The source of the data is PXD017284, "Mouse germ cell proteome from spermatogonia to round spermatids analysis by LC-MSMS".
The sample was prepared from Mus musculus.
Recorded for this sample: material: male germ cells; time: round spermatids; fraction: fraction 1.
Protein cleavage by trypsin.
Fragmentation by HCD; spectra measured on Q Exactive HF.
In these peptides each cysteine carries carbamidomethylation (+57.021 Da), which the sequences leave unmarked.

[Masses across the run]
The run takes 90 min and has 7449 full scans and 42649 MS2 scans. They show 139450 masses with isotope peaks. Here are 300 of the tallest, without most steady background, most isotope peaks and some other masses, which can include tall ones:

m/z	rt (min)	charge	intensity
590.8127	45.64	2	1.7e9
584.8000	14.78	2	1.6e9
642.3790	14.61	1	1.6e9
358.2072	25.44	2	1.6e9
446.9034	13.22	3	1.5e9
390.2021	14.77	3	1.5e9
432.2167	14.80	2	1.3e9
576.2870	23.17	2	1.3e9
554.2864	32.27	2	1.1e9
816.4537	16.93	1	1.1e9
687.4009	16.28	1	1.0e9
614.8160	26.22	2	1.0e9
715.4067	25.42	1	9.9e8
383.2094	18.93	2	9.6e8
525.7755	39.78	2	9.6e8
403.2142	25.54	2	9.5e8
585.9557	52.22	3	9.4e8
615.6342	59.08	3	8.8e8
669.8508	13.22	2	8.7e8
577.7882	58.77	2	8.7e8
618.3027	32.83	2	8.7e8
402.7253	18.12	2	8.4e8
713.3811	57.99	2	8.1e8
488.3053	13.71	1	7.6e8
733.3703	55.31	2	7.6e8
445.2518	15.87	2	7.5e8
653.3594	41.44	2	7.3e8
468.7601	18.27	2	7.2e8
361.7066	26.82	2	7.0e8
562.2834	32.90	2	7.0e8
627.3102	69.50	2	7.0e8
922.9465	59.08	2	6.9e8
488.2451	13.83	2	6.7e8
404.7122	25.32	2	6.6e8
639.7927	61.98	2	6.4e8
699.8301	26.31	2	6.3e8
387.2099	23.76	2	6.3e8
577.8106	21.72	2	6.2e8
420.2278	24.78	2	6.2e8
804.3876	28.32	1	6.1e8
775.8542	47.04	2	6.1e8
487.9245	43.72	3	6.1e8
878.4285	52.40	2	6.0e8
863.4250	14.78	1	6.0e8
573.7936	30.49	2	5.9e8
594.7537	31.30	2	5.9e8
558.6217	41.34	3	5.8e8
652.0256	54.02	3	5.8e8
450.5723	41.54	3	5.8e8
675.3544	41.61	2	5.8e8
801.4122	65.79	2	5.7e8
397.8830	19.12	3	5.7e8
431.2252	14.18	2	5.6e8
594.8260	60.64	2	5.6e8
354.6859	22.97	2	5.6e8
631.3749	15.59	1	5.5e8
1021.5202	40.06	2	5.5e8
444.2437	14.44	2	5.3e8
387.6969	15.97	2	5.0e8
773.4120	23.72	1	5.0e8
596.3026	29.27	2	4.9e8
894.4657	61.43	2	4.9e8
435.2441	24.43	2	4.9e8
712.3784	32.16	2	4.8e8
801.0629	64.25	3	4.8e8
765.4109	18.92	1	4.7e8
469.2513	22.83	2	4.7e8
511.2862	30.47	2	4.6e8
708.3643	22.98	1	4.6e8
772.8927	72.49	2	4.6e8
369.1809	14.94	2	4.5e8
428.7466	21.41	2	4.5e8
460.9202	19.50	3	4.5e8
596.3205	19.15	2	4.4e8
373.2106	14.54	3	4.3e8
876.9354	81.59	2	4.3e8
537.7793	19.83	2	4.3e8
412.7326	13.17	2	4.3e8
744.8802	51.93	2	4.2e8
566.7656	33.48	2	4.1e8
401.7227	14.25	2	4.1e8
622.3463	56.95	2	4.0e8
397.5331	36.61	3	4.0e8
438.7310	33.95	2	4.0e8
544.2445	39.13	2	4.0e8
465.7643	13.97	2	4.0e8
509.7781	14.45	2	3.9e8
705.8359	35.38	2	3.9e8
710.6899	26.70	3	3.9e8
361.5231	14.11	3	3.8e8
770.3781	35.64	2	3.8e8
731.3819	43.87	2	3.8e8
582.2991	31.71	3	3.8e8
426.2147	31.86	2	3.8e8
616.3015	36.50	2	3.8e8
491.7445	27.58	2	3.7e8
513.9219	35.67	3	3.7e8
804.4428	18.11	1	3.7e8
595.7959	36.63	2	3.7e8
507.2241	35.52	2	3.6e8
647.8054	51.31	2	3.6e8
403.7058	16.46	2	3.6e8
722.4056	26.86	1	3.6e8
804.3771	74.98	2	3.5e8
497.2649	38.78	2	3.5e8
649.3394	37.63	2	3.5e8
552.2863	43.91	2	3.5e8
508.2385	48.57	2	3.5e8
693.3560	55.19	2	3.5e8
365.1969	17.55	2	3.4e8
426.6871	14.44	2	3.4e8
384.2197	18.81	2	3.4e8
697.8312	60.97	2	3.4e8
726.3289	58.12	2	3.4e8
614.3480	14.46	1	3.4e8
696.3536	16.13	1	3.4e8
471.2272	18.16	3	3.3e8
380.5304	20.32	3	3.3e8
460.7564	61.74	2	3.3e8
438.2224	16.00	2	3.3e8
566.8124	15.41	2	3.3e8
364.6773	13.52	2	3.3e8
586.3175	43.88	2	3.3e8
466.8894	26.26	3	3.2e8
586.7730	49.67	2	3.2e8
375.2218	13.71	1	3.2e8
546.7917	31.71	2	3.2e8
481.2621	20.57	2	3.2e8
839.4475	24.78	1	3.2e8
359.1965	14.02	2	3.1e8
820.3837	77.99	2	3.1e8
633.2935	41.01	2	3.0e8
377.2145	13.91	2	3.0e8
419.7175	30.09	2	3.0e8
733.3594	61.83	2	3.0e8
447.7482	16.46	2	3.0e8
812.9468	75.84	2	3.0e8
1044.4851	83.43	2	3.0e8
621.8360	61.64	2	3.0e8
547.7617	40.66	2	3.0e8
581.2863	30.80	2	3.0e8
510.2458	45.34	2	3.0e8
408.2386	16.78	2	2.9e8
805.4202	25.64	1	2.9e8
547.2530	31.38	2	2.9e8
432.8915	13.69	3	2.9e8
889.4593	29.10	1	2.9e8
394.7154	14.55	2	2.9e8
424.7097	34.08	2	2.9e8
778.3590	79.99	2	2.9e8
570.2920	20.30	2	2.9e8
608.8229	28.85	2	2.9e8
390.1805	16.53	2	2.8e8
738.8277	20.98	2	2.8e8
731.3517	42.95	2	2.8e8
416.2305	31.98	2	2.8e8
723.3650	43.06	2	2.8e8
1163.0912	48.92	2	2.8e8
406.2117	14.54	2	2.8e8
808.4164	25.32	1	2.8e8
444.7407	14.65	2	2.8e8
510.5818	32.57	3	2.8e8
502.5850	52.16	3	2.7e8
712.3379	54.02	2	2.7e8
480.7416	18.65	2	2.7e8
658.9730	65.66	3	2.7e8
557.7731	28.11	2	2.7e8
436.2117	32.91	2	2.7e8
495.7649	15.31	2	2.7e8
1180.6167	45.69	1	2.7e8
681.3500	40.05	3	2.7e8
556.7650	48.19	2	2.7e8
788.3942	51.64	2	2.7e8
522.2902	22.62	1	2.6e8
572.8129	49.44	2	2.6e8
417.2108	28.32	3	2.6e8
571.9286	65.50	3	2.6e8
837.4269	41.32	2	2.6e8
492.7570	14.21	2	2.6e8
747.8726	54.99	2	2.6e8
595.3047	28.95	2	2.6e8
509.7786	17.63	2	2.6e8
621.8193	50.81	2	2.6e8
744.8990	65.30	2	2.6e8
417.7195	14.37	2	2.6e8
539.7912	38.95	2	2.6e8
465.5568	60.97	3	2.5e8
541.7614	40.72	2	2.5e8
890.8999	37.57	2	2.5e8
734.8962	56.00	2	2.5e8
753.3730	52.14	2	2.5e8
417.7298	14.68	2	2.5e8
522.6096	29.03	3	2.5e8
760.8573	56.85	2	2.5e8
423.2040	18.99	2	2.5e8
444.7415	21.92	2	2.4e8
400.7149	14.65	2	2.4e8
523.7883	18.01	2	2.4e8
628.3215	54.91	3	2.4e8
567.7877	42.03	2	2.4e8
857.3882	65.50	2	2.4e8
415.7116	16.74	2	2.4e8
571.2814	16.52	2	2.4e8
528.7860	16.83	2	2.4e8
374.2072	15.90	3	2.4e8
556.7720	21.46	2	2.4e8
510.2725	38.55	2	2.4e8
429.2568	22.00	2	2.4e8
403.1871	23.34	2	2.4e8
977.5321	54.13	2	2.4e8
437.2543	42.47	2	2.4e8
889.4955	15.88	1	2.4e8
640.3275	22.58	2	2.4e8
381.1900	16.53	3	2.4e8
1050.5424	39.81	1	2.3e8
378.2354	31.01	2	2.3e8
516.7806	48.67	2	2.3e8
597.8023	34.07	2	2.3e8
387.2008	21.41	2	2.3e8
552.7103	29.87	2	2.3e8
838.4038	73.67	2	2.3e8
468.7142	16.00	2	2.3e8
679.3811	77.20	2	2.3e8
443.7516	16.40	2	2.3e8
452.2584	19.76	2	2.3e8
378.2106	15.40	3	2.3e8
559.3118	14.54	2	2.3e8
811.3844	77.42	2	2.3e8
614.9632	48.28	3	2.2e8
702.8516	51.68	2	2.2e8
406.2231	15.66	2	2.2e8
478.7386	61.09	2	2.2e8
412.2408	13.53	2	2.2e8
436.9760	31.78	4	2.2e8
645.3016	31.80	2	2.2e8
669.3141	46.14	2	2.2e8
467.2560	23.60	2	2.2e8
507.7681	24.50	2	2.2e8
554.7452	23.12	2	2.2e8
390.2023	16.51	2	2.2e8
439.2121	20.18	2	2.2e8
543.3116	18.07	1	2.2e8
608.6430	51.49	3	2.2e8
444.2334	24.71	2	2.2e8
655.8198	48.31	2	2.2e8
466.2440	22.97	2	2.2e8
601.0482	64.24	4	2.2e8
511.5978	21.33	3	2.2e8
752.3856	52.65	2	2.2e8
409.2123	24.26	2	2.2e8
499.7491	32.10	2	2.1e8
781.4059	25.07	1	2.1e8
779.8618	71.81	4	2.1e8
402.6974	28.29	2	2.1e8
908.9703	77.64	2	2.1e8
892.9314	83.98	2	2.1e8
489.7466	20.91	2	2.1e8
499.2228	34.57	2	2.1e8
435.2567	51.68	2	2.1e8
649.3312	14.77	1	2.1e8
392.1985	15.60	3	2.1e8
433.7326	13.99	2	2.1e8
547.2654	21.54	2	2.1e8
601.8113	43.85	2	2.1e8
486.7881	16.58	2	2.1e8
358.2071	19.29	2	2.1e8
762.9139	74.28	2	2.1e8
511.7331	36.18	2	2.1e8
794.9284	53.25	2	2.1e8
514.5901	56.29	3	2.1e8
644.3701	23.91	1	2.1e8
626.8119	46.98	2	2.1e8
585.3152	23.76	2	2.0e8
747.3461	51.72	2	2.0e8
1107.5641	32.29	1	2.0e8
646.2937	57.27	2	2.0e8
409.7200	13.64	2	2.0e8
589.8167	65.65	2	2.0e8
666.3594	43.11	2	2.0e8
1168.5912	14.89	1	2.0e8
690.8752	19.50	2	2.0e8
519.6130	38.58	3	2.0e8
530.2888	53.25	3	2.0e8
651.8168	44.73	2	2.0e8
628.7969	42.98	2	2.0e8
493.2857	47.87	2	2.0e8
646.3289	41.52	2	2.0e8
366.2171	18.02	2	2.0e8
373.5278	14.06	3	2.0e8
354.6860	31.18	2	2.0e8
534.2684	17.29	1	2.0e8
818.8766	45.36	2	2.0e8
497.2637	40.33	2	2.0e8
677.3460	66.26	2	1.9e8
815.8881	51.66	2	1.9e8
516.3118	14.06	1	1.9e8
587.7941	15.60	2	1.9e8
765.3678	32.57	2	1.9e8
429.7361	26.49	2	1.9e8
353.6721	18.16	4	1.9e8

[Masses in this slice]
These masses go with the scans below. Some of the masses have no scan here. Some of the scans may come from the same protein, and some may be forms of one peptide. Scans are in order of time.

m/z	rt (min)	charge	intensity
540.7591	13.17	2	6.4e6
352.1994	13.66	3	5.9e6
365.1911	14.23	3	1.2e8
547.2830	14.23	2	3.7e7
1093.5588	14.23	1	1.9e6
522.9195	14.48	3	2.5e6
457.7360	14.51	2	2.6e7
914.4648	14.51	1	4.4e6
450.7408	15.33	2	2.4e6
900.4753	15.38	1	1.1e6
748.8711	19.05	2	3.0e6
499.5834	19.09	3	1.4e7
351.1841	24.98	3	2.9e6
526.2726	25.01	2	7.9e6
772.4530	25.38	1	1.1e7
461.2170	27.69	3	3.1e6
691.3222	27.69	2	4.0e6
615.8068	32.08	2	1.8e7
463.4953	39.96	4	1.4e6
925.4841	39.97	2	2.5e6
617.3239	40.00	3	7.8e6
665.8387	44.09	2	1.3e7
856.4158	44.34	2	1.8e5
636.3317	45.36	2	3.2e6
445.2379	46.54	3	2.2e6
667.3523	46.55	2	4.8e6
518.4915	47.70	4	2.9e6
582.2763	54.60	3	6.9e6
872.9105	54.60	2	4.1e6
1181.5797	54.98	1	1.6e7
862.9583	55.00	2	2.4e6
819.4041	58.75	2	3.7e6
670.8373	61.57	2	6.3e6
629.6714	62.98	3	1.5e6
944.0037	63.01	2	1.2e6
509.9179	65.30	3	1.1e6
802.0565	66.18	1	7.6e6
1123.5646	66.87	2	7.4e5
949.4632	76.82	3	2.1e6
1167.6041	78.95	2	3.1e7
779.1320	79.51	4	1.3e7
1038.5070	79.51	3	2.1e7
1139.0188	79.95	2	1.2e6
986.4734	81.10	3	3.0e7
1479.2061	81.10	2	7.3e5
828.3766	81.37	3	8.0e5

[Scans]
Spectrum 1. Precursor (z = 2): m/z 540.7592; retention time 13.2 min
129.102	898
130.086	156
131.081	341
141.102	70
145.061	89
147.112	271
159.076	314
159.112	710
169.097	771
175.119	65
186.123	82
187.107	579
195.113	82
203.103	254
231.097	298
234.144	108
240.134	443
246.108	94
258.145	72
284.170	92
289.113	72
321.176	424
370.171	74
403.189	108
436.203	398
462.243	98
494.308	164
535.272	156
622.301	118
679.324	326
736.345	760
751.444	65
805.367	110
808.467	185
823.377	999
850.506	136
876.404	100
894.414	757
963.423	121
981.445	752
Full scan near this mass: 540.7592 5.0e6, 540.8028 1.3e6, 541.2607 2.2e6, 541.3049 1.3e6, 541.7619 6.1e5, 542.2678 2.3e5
Proposed peptide: VSASGGSVDSSK - very high, 99%
Peak identities: y1-H2O at 129.102, y1-NH3 at 130.086, internal SA-CO at 131.081, internal SG at 145.061, y1 at 147.112, internal SA at 159.076, a2 at 159.112, b2-H2O at 169.097, b2 at 187.107, y2 at 234.144, b3-H2O at 240.134, internal SAS at 246.108, b3 at 258.145, internal SGGS at 289.113, y3 at 321.176, y9-H2O++ at 403.189, y4 at 436.203, y5 at 535.272, y6 at 622.301, y7 at 679.324, y8 at 736.345, y9-H2O at 805.367, y9 at 823.377, y10-H2O at 876.404, y10 at 894.414, y11 at 981.445

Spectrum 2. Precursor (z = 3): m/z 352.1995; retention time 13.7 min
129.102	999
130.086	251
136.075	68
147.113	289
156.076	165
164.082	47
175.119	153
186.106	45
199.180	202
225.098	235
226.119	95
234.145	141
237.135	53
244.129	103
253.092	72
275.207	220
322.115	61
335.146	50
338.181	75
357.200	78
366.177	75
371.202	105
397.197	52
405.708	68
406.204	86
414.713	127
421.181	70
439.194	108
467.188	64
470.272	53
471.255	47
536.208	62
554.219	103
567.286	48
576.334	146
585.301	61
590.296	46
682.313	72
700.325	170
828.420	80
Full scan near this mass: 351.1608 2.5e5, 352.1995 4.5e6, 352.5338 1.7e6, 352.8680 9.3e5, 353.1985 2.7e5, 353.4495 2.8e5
Proposed peptide: LLKDDVHSK - very high, 99%
Peak identities: y1-H2O at 129.102, y1-NH3 at 130.086, y1 at 147.113, y3++ at 186.106, a2 at 199.180, y2 at 234.145, y3 at 371.202, y7-H2O++ at 405.708, y7-NH3++ at 406.204, y7++ at 414.713, internal DVHS at 439.194, internal DDVH at 467.188, y4 at 470.272, y8++ at 471.255, y5-H2O at 567.286, y5 at 585.301, y6-H2O at 682.313, y6 at 700.325, y7 at 828.420

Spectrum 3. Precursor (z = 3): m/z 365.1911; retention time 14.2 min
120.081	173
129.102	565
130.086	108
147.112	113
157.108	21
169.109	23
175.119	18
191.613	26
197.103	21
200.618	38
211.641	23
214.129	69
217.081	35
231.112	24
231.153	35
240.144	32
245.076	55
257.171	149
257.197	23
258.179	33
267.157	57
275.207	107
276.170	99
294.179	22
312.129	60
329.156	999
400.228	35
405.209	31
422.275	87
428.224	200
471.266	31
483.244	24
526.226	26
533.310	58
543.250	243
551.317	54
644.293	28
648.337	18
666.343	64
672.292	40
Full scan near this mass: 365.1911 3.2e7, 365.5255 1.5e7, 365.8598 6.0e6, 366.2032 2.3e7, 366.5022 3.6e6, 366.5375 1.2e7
Proposed peptide: RGDVDEFKK - very high, 99%
Peak identities: F immonium at 120.081, y1-H2O at 129.102, y1-NH3 at 130.086, y1 at 147.112, b2-NH3 at 197.103, y3++ at 211.641, b2 at 214.129, internal DE-CO at 217.081, internal DE at 245.076, y2-H2O at 257.197, y2-NH3 at 258.179, y4-H2O++ at 267.157, y2 at 275.207, internal FK at 276.170, b3-NH3 at 312.129, b3 at 329.156, a4 at 400.228, internal EFK at 405.209, y3 at 422.275, b4 at 428.224, b5-NH3 at 526.226, y4-H2O at 533.310, b5 at 543.250, y4 at 551.317, y5-H2O at 648.337, y5 at 666.343, b6 at 672.292

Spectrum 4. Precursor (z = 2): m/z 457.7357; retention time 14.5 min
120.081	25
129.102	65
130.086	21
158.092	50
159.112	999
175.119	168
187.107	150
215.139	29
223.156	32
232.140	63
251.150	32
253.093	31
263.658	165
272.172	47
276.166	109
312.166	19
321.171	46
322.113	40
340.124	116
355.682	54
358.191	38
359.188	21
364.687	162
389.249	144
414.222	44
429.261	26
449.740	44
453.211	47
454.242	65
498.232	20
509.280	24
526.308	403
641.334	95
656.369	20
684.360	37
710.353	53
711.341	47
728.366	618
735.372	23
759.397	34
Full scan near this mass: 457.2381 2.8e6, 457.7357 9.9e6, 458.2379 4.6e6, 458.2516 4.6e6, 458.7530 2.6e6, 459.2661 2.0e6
Proposed peptide: SVSDHITR - very high, 99%
Peak identities: y1-NH3 at 158.092, a2 at 159.112, y1 at 175.119, b2 at 187.107, internal IT at 215.139, internal HI-CO at 223.156, internal HI at 251.150, internal DH at 253.093, y4++ at 263.658, y2 at 276.166, y5-H2O++ at 312.166, y5++ at 321.171, internal SDH-H2O at 322.113, internal SDH at 340.124, y6-H2O++ at 355.682, y6++ at 364.687, y3 at 389.249, y7++ at 414.222, internal SDHI at 453.211, y4-NH3 at 509.280, y4 at 526.308, y5 at 641.334, y6-H2O at 710.353, y6-NH3 at 711.341, y6 at 728.366

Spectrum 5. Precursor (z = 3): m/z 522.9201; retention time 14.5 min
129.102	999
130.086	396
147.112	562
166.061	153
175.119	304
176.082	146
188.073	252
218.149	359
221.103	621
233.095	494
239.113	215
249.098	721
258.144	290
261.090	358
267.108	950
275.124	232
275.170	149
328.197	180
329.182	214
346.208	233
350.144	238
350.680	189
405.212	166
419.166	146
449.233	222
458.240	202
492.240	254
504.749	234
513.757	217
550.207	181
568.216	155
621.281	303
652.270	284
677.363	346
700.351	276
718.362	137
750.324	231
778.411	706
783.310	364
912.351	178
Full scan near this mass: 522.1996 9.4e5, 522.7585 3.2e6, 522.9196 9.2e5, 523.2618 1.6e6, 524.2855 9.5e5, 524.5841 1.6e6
Proposed peptide: HHALTASVEGSSDQK - high, 90%
Peak identities: y1-H2O at 129.102, y1-NH3 at 130.086, y1 at 147.112, y2-NH3 at 258.144, b2 at 275.124, y2 at 275.170, b7-H2O++ at 350.680, y6 at 621.281, b7-H2O at 700.351, b7 at 718.362, y7 at 750.324

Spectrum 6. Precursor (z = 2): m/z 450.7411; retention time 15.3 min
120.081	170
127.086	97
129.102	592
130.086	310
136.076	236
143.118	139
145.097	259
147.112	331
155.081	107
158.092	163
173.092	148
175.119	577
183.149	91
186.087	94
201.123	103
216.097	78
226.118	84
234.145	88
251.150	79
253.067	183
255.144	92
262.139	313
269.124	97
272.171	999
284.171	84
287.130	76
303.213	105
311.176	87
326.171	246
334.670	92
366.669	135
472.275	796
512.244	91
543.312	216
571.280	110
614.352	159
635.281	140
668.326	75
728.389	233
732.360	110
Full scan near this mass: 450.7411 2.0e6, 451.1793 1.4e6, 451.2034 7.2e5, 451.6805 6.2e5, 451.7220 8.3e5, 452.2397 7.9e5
Proposed peptide: ATNAAPLDK - very high, 99%
Peak identities: y1-H2O at 129.102, y1-NH3 at 130.086, a2 at 145.097, y1 at 147.112, b2-H2O at 155.081, b2 at 173.092, y2 at 262.139, b3-H2O at 269.124, internal PLD at 326.171, y4 at 472.275, y5 at 543.312, y6 at 614.352, y7 at 728.389

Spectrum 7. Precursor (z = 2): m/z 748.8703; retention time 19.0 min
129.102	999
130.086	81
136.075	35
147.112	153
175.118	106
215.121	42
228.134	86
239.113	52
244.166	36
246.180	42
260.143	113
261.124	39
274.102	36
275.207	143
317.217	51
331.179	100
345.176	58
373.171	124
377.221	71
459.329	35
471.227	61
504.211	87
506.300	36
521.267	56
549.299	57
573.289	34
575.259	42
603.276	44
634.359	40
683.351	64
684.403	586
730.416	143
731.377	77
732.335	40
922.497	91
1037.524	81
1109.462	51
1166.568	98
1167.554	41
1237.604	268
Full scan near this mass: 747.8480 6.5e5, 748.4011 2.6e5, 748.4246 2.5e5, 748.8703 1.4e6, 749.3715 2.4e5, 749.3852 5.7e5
Proposed peptide: MKAEDGENYAIKK - very high, 99%
Peak identities: y1-H2O at 129.102, y1-NH3 at 130.086, Y immonium at 136.075, y1 at 147.112, b2 at 260.143, y2 at 275.207, b3 at 331.179, y4 at 459.329, y12++ at 683.351, y8 at 922.497, y9 at 1037.524, b10 at 1109.462, y10 at 1166.568, y11 at 1237.604

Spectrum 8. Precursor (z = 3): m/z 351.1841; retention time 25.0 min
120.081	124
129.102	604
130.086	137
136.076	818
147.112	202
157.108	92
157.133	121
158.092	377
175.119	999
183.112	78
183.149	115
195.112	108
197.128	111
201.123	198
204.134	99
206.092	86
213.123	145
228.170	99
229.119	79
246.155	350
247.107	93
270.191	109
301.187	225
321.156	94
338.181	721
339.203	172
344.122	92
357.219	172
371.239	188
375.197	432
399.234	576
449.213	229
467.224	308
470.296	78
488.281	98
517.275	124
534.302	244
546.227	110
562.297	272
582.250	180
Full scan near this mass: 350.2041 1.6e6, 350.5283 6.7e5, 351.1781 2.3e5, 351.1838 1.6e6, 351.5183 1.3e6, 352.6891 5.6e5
Proposed peptide: KVELDEYR - very high, 99%
Peak identities: Y immonium at 136.076, y1-H2O at 157.108, y1-NH3 at 158.092, y1 at 175.119, internal VE-CO at 201.123, b2 at 228.170, internal VE at 229.119, y2-NH3 at 321.156, y2 at 338.181, b3-H2O at 339.203, y3-H2O at 449.213, y3 at 467.224, b4 at 470.296, y4 at 582.250
Apparently also in the isolation window: RIEYIEAR [z=3] - y2 at 246.155, b2 at 270.191, y3 at 375.197, b3 at 399.234, y4 at 488.281, b4 at 562.297

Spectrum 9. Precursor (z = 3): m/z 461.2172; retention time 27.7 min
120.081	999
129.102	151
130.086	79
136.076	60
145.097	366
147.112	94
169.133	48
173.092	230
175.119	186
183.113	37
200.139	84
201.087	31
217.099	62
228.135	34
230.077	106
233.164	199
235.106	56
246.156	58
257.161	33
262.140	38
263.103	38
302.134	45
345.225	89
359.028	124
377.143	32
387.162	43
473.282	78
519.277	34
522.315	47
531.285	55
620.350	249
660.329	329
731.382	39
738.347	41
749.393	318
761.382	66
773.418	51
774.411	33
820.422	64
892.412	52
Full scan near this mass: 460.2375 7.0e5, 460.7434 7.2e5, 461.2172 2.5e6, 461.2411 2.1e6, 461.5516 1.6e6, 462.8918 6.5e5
Proposed peptide: FDNLMNQKEDK - very high, 99%
Peak identities: F immonium at 120.081, y1-H2O at 129.102, y1-NH3 at 130.086, y1 at 147.112, a2 at 235.106, y2 at 262.140, b2 at 263.103, b3 at 377.143, y4 at 519.277, y6 at 761.382, y7 at 892.412

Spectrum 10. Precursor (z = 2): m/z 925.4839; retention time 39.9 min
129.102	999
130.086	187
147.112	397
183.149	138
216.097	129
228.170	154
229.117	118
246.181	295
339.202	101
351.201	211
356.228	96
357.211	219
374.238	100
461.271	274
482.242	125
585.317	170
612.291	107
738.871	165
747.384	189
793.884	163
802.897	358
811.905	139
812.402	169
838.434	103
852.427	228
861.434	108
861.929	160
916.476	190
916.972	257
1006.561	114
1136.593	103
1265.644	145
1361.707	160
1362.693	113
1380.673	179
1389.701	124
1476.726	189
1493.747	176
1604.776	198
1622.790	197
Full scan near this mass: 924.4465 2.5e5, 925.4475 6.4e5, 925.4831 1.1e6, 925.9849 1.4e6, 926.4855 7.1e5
Against scan 8, the neutral mass is about 798.42 Da heavier. Recurring here: that scan's b2. Moved by the same mass: that scan's y2 to 1136.593 (y9 here), y3 to 1265.644 (y10 here), y4 to 1380.673 (y11 here).
Proposed peptide: KVELDEYRENISQVK - very high, 99%
Peak identities: y1-H2O at 129.102, y1-NH3 at 130.086, y1 at 147.112, internal SQ at 216.097, b2 at 228.170, internal VE at 229.117, y2 at 246.181, b3-H2O at 339.202, y3-H2O at 356.228, b3 at 357.211, y3 at 374.238, y4 at 461.271, b5 at 585.317, b12++ at 738.871, y12++ at 747.384, b13-H2O++ at 793.884, b13++ at 802.897, y13++ at 811.905, y13++ isotope at 812.402, b14++ at 852.427, y14++ at 861.434, y14++ isotope at 861.929, prec-H2O++ at 916.476, prec-NH3++ at 916.972, y9 at 1136.593, y10 at 1265.644, a11 at 1361.707, y11 at 1380.673, b11 at 1389.701, b12 at 1476.726, y12 at 1493.747, b13 at 1604.776, y13 at 1622.790

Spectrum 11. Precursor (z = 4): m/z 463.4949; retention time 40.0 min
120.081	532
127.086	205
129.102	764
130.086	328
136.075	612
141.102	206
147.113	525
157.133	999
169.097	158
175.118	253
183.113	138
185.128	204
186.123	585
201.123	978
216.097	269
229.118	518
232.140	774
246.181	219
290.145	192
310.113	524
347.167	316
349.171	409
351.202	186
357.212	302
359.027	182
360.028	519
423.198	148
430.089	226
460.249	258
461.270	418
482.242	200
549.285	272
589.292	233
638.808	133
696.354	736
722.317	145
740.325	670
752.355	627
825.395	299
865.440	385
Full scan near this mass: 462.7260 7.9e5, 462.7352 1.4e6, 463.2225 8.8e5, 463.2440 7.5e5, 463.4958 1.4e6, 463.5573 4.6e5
Proposed peptide: KVELDEYRENISQVK selected as M+1 - high, 90%
Peak identities: y1-H2O at 129.102, y1-NH3 at 130.086, Y immonium at 136.075, y1 at 147.113, y2 at 246.181, b6-NH3++ at 349.171, b3 at 357.212, y4 at 461.270, b10++ at 638.808, b6-H2O at 696.354

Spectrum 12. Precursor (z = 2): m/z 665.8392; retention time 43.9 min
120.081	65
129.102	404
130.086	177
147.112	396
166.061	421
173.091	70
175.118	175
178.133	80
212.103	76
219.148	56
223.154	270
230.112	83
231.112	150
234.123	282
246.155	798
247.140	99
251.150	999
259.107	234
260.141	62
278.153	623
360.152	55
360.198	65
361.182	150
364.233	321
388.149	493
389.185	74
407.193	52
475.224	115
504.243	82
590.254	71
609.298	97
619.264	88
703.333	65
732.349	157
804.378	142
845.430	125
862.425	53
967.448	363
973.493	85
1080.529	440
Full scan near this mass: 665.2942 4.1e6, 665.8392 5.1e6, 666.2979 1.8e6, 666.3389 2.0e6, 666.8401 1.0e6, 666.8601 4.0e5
Proposed peptide: IHLYTLNDN(deam)AR - moderate, 70% or IHLYTLN(deam)DNAR - very low, 25%
Peak identities, assuming the first: y1 at 175.118, a2 at 223.154, y2 at 246.155, b2 at 251.150, y3 at 361.182, b3 at 364.233, y8-H2O++ at 475.224, y5 at 590.254, y10++ at 609.298, y6 at 703.333, y7 at 804.378, y8 at 967.448, y9 at 1080.529

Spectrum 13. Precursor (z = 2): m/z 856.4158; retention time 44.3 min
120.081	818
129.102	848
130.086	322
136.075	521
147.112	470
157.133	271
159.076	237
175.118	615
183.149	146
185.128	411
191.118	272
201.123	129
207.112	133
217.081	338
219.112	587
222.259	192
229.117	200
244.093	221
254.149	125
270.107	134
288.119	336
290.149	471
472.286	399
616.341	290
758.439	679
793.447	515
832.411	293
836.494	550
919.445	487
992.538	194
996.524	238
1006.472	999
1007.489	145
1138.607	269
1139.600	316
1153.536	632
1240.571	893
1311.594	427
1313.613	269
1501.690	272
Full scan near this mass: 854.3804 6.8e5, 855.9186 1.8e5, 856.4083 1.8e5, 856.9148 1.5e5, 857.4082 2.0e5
Proposed peptide: LPSTSDDCPPIGTPVR - high, 90%
Peak identities: y1 at 175.118, a2 at 183.149, y4 at 472.286, y8 at 836.494, y9 at 996.524, y12 at 1313.613, y14 at 1501.690

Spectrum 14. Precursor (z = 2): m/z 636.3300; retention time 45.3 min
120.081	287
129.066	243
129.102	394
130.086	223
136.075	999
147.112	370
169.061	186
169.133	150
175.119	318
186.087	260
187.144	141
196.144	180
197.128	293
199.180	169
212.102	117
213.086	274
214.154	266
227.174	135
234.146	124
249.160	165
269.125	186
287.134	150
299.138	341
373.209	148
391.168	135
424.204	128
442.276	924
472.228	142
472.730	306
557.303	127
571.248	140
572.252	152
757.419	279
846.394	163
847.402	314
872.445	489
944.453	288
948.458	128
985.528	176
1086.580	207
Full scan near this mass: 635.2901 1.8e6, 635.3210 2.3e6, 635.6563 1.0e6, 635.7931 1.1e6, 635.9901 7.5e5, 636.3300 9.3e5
Proposed peptide: GQTLDSIDPVAR - very high, 99%
Peak identities: b2-NH3 at 169.061, y1 at 175.119, b2 at 186.087, b3-H2O at 269.125, b3 at 287.134, y4 at 442.276, y5 at 557.303, y7 at 757.419, y8 at 872.445, y9 at 985.528, y10 at 1086.580

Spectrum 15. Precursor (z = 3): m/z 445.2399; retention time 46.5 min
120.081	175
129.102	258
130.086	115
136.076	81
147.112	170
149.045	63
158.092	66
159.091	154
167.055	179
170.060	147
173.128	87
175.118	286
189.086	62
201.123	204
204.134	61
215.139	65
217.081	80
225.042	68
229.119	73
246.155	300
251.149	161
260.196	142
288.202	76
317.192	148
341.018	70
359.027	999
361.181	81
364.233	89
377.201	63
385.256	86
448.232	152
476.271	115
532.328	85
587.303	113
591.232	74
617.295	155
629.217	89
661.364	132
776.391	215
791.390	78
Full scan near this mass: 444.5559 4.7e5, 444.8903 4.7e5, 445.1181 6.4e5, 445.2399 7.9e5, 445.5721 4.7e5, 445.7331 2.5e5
Proposed peptide: KMIEDLQSELK - high, 90%
Peak identities: y1-H2O at 129.102, y1-NH3 at 130.086, y1 at 147.112, y2 at 260.196, y4 at 476.271, y5-NH3 at 587.303, b5 at 617.295

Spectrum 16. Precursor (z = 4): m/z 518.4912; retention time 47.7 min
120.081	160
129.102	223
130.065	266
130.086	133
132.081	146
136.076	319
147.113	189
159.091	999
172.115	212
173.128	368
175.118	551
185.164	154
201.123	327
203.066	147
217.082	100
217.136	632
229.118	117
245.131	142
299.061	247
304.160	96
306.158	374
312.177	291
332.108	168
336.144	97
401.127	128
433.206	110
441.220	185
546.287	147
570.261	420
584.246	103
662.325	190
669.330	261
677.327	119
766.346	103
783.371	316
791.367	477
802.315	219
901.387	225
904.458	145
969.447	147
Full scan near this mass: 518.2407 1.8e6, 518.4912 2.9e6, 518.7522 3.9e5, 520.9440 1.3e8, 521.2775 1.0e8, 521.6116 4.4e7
Proposed peptide: LSPGYHESMVWNVEEHR selected as M+1 - very high, 99%
Peak identities: Y immonium at 136.076, W immonium at 159.091, a2 at 173.128, y1 at 175.118, b2 at 201.123, internal ES at 217.082, internal VE at 229.118, y2 at 312.177, y3 at 441.220, y4 at 570.261, internal PGYHE at 584.246, y5 at 669.330, b7-H2O at 766.346, y6 at 783.371, y7 at 969.447

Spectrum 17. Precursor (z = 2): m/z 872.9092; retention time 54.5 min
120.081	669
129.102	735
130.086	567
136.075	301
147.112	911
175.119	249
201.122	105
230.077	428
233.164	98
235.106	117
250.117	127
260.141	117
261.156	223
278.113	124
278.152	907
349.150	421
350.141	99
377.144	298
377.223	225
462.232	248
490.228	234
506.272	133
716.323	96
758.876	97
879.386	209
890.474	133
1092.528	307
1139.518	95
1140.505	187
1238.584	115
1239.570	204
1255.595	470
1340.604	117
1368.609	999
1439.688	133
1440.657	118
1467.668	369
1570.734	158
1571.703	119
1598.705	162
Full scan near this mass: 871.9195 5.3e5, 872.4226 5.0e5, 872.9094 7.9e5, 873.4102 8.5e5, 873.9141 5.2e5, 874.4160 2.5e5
Proposed peptide: GGDFLYSDREVEVMK - very high, 99%
Peak identities: F immonium at 120.081, y1-H2O at 129.102, y1-NH3 at 130.086, Y immonium at 136.075, y1 at 147.112, b3 at 230.077, y2-H2O at 260.141, y2 at 278.152, a4 at 349.150, b4 at 377.144, y3 at 377.223, a5 at 462.232, b5 at 490.228, y7 at 890.474, y9 at 1092.528, b10 at 1140.505, y10-NH3 at 1238.584, b11 at 1239.570, y10 at 1255.595, a12 at 1340.604, b12 at 1368.609, b13 at 1467.668, b14 at 1598.705

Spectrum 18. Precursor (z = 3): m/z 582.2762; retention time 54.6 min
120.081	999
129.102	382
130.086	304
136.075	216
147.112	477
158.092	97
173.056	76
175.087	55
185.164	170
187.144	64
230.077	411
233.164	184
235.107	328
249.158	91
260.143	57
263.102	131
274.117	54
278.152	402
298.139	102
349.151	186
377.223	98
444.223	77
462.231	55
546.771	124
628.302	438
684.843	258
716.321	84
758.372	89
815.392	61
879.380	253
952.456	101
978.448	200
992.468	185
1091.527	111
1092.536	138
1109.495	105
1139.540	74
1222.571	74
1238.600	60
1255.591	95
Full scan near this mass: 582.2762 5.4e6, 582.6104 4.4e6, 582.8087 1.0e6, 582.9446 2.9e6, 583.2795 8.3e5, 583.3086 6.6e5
The same neutral mass as scan 17, in a different charge state and at about the same time. The peaks in common include scan 17's b3, y1, y2, y3, y9 and y10.
Proposed peptide: GGDFLYSDREVEVMK - very high, 99%
Peak identities: F immonium at 120.081, y1-H2O at 129.102, y1-NH3 at 130.086, Y immonium at 136.075, y1 at 147.112, internal GD at 173.056, b3 at 230.077, internal DF-CO at 235.107, y2-H2O at 260.143, internal DF at 263.102, y2 at 278.152, y3 at 377.223, y9++ at 546.771, y10++ at 628.302, y11++ at 684.843, y12++ at 758.372, y9 at 1092.536, y10 at 1255.591

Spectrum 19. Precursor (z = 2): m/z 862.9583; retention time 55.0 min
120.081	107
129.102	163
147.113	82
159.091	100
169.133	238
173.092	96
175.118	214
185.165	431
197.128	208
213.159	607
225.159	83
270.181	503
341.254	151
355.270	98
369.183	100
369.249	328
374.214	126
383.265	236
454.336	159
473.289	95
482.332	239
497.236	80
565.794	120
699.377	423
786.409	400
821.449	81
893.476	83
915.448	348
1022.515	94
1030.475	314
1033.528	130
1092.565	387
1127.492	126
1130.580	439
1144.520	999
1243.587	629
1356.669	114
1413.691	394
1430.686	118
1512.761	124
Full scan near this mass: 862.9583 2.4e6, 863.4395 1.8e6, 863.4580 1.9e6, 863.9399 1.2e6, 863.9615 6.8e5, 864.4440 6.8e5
Proposed peptide: VLVGLVNDESPEVQAR - very high, 99%
Peak identities: y1 at 175.118, a2 at 185.165, b2 at 213.159, internal LVG at 270.181, a4 at 341.254, b4 at 369.249, y3 at 374.214, internal LVGL at 383.265, a5 at 454.336, b5 at 482.332, y6 at 699.377, y7 at 786.409, y8 at 915.448, y9 at 1030.475, y10-NH3 at 1127.492, y10 at 1144.520, y11 at 1243.587, y12 at 1356.669, y13 at 1413.691, y14 at 1512.761

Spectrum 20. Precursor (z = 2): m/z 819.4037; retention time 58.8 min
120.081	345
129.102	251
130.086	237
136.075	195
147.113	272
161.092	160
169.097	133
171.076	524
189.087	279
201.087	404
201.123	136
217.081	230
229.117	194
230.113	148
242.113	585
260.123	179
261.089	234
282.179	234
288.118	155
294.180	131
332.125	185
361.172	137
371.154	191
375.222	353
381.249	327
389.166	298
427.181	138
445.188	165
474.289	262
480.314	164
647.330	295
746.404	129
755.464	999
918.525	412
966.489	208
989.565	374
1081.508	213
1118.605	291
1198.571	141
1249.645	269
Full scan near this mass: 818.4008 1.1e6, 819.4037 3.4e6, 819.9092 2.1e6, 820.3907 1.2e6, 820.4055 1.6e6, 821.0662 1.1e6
Proposed peptide: TSAEMEAYPALVVEK - very high, 99%
Peak identities: y1-H2O at 129.102, y1-NH3 at 130.086, Y immonium at 136.075, y1 at 147.113, a2 at 161.092, internal PA at 169.097, b2-H2O at 171.076, b2 at 189.087, internal AE at 201.087, internal VE-CO at 201.123, internal VE at 229.117, b3-H2O at 242.113, b3 at 260.123, internal EM at 261.089, internal PAL at 282.179, internal SAE at 288.118, internal AEM at 332.125, a4 at 361.172, b4-H2O at 371.154, y3 at 375.222, internal PALV at 381.249, b4 at 389.166, y4 at 474.289, internal PALVV at 480.314, y7 at 755.464, y8 at 918.525, y9 at 989.565, y10 at 1118.605, y11 at 1249.645

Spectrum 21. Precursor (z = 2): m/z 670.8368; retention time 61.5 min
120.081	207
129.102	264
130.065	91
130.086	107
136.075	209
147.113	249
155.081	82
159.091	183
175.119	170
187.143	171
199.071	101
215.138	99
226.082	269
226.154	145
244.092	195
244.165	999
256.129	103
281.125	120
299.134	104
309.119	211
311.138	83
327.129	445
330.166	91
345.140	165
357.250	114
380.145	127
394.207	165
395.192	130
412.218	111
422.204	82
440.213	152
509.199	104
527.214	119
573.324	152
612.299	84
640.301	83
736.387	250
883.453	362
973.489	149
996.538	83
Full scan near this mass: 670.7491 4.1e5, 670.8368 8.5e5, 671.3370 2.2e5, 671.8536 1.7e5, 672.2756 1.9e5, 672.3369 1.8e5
Proposed peptide: ENTLFYSEIPK - very high, 99%
Peak identities: F immonium at 120.081, y1-H2O at 129.102, y1-NH3 at 130.086, Y immonium at 136.075, y1 at 147.113, internal TL-CO at 187.143, internal TL at 215.138, b2-H2O at 226.082, y2-H2O at 226.154, b2 at 244.092, y2 at 244.165, internal FY at 311.138, b3-H2O at 327.129, internal SEI at 330.166, b3 at 345.140, y3 at 357.250, internal YSE at 380.145, b4-H2O at 440.213, internal FYSE at 527.214, y5 at 573.324, y6 at 736.387, y7 at 883.453, y8 at 996.538

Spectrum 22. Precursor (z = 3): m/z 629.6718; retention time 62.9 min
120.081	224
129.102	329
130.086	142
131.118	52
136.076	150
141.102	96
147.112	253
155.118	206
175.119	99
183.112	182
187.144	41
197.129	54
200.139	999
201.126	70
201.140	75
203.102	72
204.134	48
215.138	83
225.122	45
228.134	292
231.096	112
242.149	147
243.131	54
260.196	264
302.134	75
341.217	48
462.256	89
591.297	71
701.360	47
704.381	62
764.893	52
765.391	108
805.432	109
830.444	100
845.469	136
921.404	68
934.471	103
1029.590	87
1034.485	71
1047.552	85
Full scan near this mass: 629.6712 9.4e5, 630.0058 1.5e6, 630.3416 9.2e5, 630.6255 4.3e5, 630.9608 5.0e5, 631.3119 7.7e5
Proposed peptide: NIIQQDKLETLESDIK - very high, 99%
Peak identities: y1-H2O at 129.102, y1-NH3 at 130.086, y1 at 147.112, internal TL-CO at 187.144, internal TL-H2O at 197.129, a2 at 200.139, a2 isotope at 201.140, internal ET-CO at 203.102, internal TL at 215.138, b2 at 228.134, internal ET at 231.096, internal IQ at 242.149, y2 at 260.196, b3 at 341.217, y4 at 462.256, y5 at 591.297, y12-NH3++ at 701.360, y6 at 704.381, y13-H2O++ at 764.893, y13-NH3++ at 765.391, y7 at 805.432, y14++ at 830.444, y8 at 934.471, y9 at 1047.552

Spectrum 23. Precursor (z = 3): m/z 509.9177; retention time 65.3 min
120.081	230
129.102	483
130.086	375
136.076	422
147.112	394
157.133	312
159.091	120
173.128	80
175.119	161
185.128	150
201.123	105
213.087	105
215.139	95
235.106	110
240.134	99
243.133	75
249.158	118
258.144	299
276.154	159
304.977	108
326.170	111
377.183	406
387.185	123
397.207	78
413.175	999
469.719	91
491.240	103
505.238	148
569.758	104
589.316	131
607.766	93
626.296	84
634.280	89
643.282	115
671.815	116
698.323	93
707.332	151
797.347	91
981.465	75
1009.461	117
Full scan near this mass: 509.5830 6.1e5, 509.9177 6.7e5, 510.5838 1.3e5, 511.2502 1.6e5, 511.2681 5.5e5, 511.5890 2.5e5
Proposed peptide: ELAQNRHCELEK selected as M+1 - moderate, 80%
Peak identities: y1-H2O at 129.102, y1-NH3 at 130.086, y1 at 147.112, a2 at 215.139, b2 at 243.133, y2-H2O at 258.144, y2 at 276.154, b8++ at 505.238, b9++ at 569.758, b10++ at 626.296, a8 at 981.465, b8 at 1009.461

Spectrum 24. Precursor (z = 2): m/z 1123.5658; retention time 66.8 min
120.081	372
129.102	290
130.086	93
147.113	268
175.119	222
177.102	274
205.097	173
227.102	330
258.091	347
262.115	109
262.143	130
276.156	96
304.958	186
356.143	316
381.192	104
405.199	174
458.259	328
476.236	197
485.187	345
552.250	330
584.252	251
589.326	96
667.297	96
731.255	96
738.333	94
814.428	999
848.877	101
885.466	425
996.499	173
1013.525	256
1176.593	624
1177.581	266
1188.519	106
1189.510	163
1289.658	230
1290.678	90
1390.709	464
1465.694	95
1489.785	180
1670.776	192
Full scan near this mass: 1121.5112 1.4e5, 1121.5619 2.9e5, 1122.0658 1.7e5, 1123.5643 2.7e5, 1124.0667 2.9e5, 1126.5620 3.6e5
Proposed peptide: LGTPEEEVTLYQAPQLAEEK selected as M+1 - very high, 99%
Peak identities: y1-H2O at 129.102, y1-NH3 at 130.086, y1 at 147.113, internal PE at 227.102, y2 at 276.156, internal PEE at 356.143, y3 at 405.199, y4 at 476.236, internal PEEE at 485.187, internal PEEEV at 584.252, y5 at 589.326, b7-H2O at 738.333, y7 at 814.428, y8 at 885.466, y9-NH3 at 996.499, y9 at 1013.525, y10 at 1176.593, y11 at 1289.658, y12 at 1390.709, y13 at 1489.785

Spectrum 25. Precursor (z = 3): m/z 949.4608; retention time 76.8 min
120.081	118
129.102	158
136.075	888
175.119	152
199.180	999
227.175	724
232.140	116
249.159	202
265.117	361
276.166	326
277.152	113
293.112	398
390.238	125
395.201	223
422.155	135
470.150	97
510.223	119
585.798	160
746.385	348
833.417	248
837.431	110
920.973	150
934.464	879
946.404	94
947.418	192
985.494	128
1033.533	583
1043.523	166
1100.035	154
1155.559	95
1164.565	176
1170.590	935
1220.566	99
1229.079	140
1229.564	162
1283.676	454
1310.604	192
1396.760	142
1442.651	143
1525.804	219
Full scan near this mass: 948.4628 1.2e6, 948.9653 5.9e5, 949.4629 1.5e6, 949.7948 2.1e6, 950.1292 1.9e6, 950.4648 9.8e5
Proposed peptide: ILYEENDESEVEIIHVTSPMLETR - very high, 99%
Peak identities: Y immonium at 136.075, y1 at 175.119, a2 at 199.180, b2 at 227.175, internal LY-CO at 249.159, internal YE-CO at 265.117, y2 at 276.166, internal LY at 277.152, internal YE at 293.112, b3 at 390.238, internal YEE at 422.155, y10++ at 585.798, y6 at 746.385, y7 at 833.417, y16++ at 920.973, y8 at 934.464, y17++ at 985.494, y9 at 1033.533, y19++ at 1100.035, y10 at 1170.590, y21-NH3++ at 1220.566, y21++ at 1229.079, y11 at 1283.676, y22++ at 1310.604, y12 at 1396.760, y13 at 1525.804

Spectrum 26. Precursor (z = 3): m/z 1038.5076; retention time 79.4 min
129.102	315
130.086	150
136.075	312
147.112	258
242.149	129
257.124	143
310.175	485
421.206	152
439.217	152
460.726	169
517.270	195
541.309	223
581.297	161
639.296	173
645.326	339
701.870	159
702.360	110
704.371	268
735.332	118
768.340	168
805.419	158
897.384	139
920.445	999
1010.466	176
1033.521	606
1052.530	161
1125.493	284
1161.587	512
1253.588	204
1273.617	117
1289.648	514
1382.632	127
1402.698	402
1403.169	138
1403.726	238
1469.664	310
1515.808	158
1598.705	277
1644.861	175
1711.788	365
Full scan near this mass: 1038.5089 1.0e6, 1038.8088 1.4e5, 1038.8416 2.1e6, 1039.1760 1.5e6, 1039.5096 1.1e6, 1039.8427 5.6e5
Proposed peptide: RLEAAYTDLQQILESEKDLEEAEEYK - very high, 99%
Peak identities: y1-H2O at 129.102, y1-NH3 at 130.086, Y immonium at 136.075, y1 at 147.112, internal LQ at 242.149, internal QQ at 257.124, y2 at 310.175, y3-H2O at 421.206, y3 at 439.217, b8++ at 460.726, b9++ at 517.270, b5 at 541.309, b10++ at 581.297, y5 at 639.296, b11++ at 645.326, b12++ at 701.870, b6 at 704.371, y12++ at 735.332, y6 at 768.340, b7 at 805.419, y7 at 897.384, b8 at 920.445, y8 at 1010.466, b9 at 1033.521, b18++ at 1052.530, y9 at 1125.493, b10 at 1161.587, y10 at 1253.588, b11 at 1289.648, y11 at 1382.632, y12 at 1469.664, b13 at 1515.808, y13 at 1598.705, b14 at 1644.861, y14 at 1711.788

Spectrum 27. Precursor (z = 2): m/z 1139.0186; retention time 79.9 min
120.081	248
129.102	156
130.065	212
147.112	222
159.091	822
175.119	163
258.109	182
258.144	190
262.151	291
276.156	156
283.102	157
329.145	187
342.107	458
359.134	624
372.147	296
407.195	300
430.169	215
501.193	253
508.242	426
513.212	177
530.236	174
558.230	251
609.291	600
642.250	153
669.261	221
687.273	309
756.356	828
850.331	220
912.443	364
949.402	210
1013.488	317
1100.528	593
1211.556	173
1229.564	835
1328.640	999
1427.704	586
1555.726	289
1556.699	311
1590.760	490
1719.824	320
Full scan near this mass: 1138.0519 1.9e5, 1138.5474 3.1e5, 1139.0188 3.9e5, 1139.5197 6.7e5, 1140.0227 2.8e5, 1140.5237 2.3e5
Proposed peptide: no confident match

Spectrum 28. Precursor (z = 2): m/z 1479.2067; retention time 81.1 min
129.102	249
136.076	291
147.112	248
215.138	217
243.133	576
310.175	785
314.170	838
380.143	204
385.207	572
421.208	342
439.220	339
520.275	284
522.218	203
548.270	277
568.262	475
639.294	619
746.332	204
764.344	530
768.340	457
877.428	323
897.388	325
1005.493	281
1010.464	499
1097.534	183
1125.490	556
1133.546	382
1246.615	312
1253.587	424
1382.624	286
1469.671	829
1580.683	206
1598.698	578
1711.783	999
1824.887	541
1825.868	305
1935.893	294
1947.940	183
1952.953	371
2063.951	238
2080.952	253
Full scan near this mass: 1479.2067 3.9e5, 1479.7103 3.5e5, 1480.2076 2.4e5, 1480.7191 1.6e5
Compared with scan 26, the neutral mass is about 156.10 Da lighter. Shared peaks include scan 26's y7, y8, y9, y10, y11, y12, y13 and y14. Shifted by that mass: scan 26's b5 to 385.207 (b4 here), b6 to 548.270 (b5 here), b8 to 764.344 (b7 here), b9 to 877.428 (b8 here), b10 to 1005.493 (b9 here).
Proposed peptide: LEAAYTDLQQILESEKDLEEAEEYK - very high, 99%
Peak identities: y1-H2O at 129.102, Y immonium at 136.076, y1 at 147.112, a2 at 215.138, b2 at 243.133, y2 at 310.175, b3 at 314.170, internal YTD at 380.143, b4 at 385.207, y3-H2O at 421.208, y3 at 439.220, a5 at 520.275, b5 at 548.270, y4 at 568.262, y5 at 639.294, b7-H2O at 746.332, b7 at 764.344, y6 at 768.340, b8 at 877.428, y7 at 897.388, b9 at 1005.493, y8 at 1010.464, y18++ at 1097.534, y9 at 1125.490, b10 at 1133.546, b11 at 1246.615, y10 at 1253.587, y11 at 1382.624, y12 at 1469.671, y13-H2O at 1580.683, y13 at 1598.698, y14 at 1711.783, y15 at 1824.887, y16-NH3 at 1935.893, b17 at 1947.940, y16 at 1952.953, y17-NH3 at 2063.951

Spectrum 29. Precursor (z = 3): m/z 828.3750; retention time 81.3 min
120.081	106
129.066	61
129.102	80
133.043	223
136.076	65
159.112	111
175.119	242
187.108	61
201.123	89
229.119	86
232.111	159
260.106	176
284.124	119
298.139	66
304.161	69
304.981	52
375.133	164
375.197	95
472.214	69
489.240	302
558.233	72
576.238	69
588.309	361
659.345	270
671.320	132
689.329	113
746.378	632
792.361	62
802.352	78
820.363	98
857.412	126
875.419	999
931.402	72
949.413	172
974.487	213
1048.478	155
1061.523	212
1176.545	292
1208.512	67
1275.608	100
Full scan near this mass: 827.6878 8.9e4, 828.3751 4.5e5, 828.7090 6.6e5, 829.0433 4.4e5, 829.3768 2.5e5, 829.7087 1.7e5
Proposed peptide: AGAGN(deam)GFLMEVCVDSVESAVNAER - high, 90%
Peak identities: F immonium at 120.081, b2 at 129.066, C(cam) immonium at 133.043, internal SV-CO at 159.112, y1 at 175.119, internal SV at 187.108, internal EV-CO at 201.123, internal EV at 229.119, internal VC-CO at 232.111, internal VC at 260.106, y2 at 304.161, internal CVD at 375.133, y3 at 375.197, y4-NH3 at 472.214, y4 at 489.240, b7-H2O at 558.233, b7 at 576.238, y5 at 588.309, y6 at 659.345, b8 at 689.329, y7 at 746.378, b9-H2O at 802.352, b9 at 820.363, y8-H2O at 857.412, y8 at 875.419, b10-H2O at 931.402, b10 at 949.413, y9 at 974.487, b11 at 1048.478, y10 at 1061.523, y11 at 1176.545, b12 at 1208.512, y12 at 1275.608

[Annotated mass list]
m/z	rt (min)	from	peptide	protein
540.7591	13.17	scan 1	VSASGGSVDSSK	Med1
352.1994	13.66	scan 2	LLKDDVHSK	Prkdc
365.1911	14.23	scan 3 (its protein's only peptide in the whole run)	RGDVDEFKK	Fam118b (rests on one peptide)
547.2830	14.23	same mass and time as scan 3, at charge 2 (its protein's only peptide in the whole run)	RGDVDEFKK	Fam118b (rests on one peptide)
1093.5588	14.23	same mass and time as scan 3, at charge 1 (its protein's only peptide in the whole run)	RGDVDEFKK	Fam118b (rests on one peptide)
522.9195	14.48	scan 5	HHALTASVEGSSDQK	Alg13
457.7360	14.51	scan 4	SVSDHITR	Smc5
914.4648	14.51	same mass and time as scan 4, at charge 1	SVSDHITR	Smc5
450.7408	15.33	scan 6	ATNAAPLDK	Med1
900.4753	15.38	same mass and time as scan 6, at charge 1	ATNAAPLDK	Med1
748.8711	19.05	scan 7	MKAEDGENYAIKK	Tbca
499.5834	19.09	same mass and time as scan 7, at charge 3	MKAEDGENYAIKK	Tbca
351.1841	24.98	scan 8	KVELDEYR	Smc5
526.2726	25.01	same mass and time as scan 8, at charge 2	KVELDEYR	Smc5
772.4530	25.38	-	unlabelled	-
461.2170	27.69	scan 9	FDNLMNQKEDK	Smc5
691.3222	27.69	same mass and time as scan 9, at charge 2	FDNLMNQKEDK	Smc5
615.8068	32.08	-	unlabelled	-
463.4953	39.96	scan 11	KVELDEYRENISQVK selected as M+1	Smc5
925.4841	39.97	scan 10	KVELDEYRENISQVK	Smc5
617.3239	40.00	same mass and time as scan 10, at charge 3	KVELDEYRENISQVK	Smc5
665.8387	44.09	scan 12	IHLYTLNDN(deam)AR (site uncertain)	Fn1
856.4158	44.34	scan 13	LPSTSDDCPPIGTPVR	Med1
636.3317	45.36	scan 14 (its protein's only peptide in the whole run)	GQTLDSIDPVAR	Cep63 (rests on one peptide)
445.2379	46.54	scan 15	KMIEDLQSELK	Smc5
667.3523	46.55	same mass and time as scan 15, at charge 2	KMIEDLQSELK	Smc5
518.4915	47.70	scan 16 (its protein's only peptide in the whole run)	LSPGYHESMVWNVEEHR selected as M+1	Pomt1 (rests on one peptide)
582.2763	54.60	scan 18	GGDFLYSDREVEVMK	Cutc
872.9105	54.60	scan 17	GGDFLYSDREVEVMK	Cutc
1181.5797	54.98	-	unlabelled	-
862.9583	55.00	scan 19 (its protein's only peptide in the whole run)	VLVGLVNDESPEVQAR	Tti1 (rests on one peptide)
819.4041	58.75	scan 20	TSAEMEAYPALVVEK	Prkdc
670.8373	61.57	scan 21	ENTLFYSEIPK	Dpp8
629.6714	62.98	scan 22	NIIQQDKLETLESDIK	Pik3c2a
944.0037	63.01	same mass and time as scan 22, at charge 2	NIIQQDKLETLESDIK	Pik3c2a
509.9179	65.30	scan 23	ELAQNRHCELEK selected as M+1 (uncertain)	-
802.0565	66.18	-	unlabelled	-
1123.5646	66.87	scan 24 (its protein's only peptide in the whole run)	LGTPEEEVTLYQAPQLAEEK selected as M+1	Ttc16 (rests on one peptide)
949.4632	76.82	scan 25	ILYEENDESEVEIIHVTSPMLETR	Dpp8
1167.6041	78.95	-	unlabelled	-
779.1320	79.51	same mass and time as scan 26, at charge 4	RLEAAYTDLQQILESEKDLEEAEEYK	Tbca
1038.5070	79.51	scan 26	RLEAAYTDLQQILESEKDLEEAEEYK	Tbca
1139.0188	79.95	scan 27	unlabelled	-
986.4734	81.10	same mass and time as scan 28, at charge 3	LEAAYTDLQQILESEKDLEEAEEYK	Tbca
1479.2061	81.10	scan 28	LEAAYTDLQQILESEKDLEEAEEYK	Tbca
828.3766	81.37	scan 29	AGAGN(deam)GFLMEVCVDSVESAVNAER	Cutc

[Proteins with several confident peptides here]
- Scans 1, 6 and 13: 3 peptides of Mediator of RNA polymerase II transcription subunit 1 (Med1, Q925J9). These scans cover residues 194-202, 793-808 and 1367-1378 of its 1575 residues.
- Scans 2 and 20: 2 peptides of DNA-dependent protein kinase catalytic subunit (Prkdc, P97313). These scans cover residues 1881-1889 and 3435-3449 of its 4128 residues.
- Scans 4, 8, 9, 10, 11 and 15: 5 peptides of Structural maintenance of chromosomes protein 5 (Smc5, Q8CG46). These scans cover residues 378-388, 437-455 and 911-925 of its 1101 residues.
- Scans 7, 26 and 28: 3 peptides of Tubulin-specific chaperone A (Tbca, P48428). These scans cover residues 40-52 and 70-95 of its 108 residues.
- Scans 17, 18 and 29: 2 peptides of Copper homeostasis protein cutC homolog (Cutc, Q9D8X1). These scans cover residues 19-42 and 85-99 of its 272 residues.
- Scans 21 and 25: 2 peptides of Dipeptidyl peptidase 8 (Dpp8, Q80YA7). These scans cover residues 104-114 and 295-318 of its 892 residues.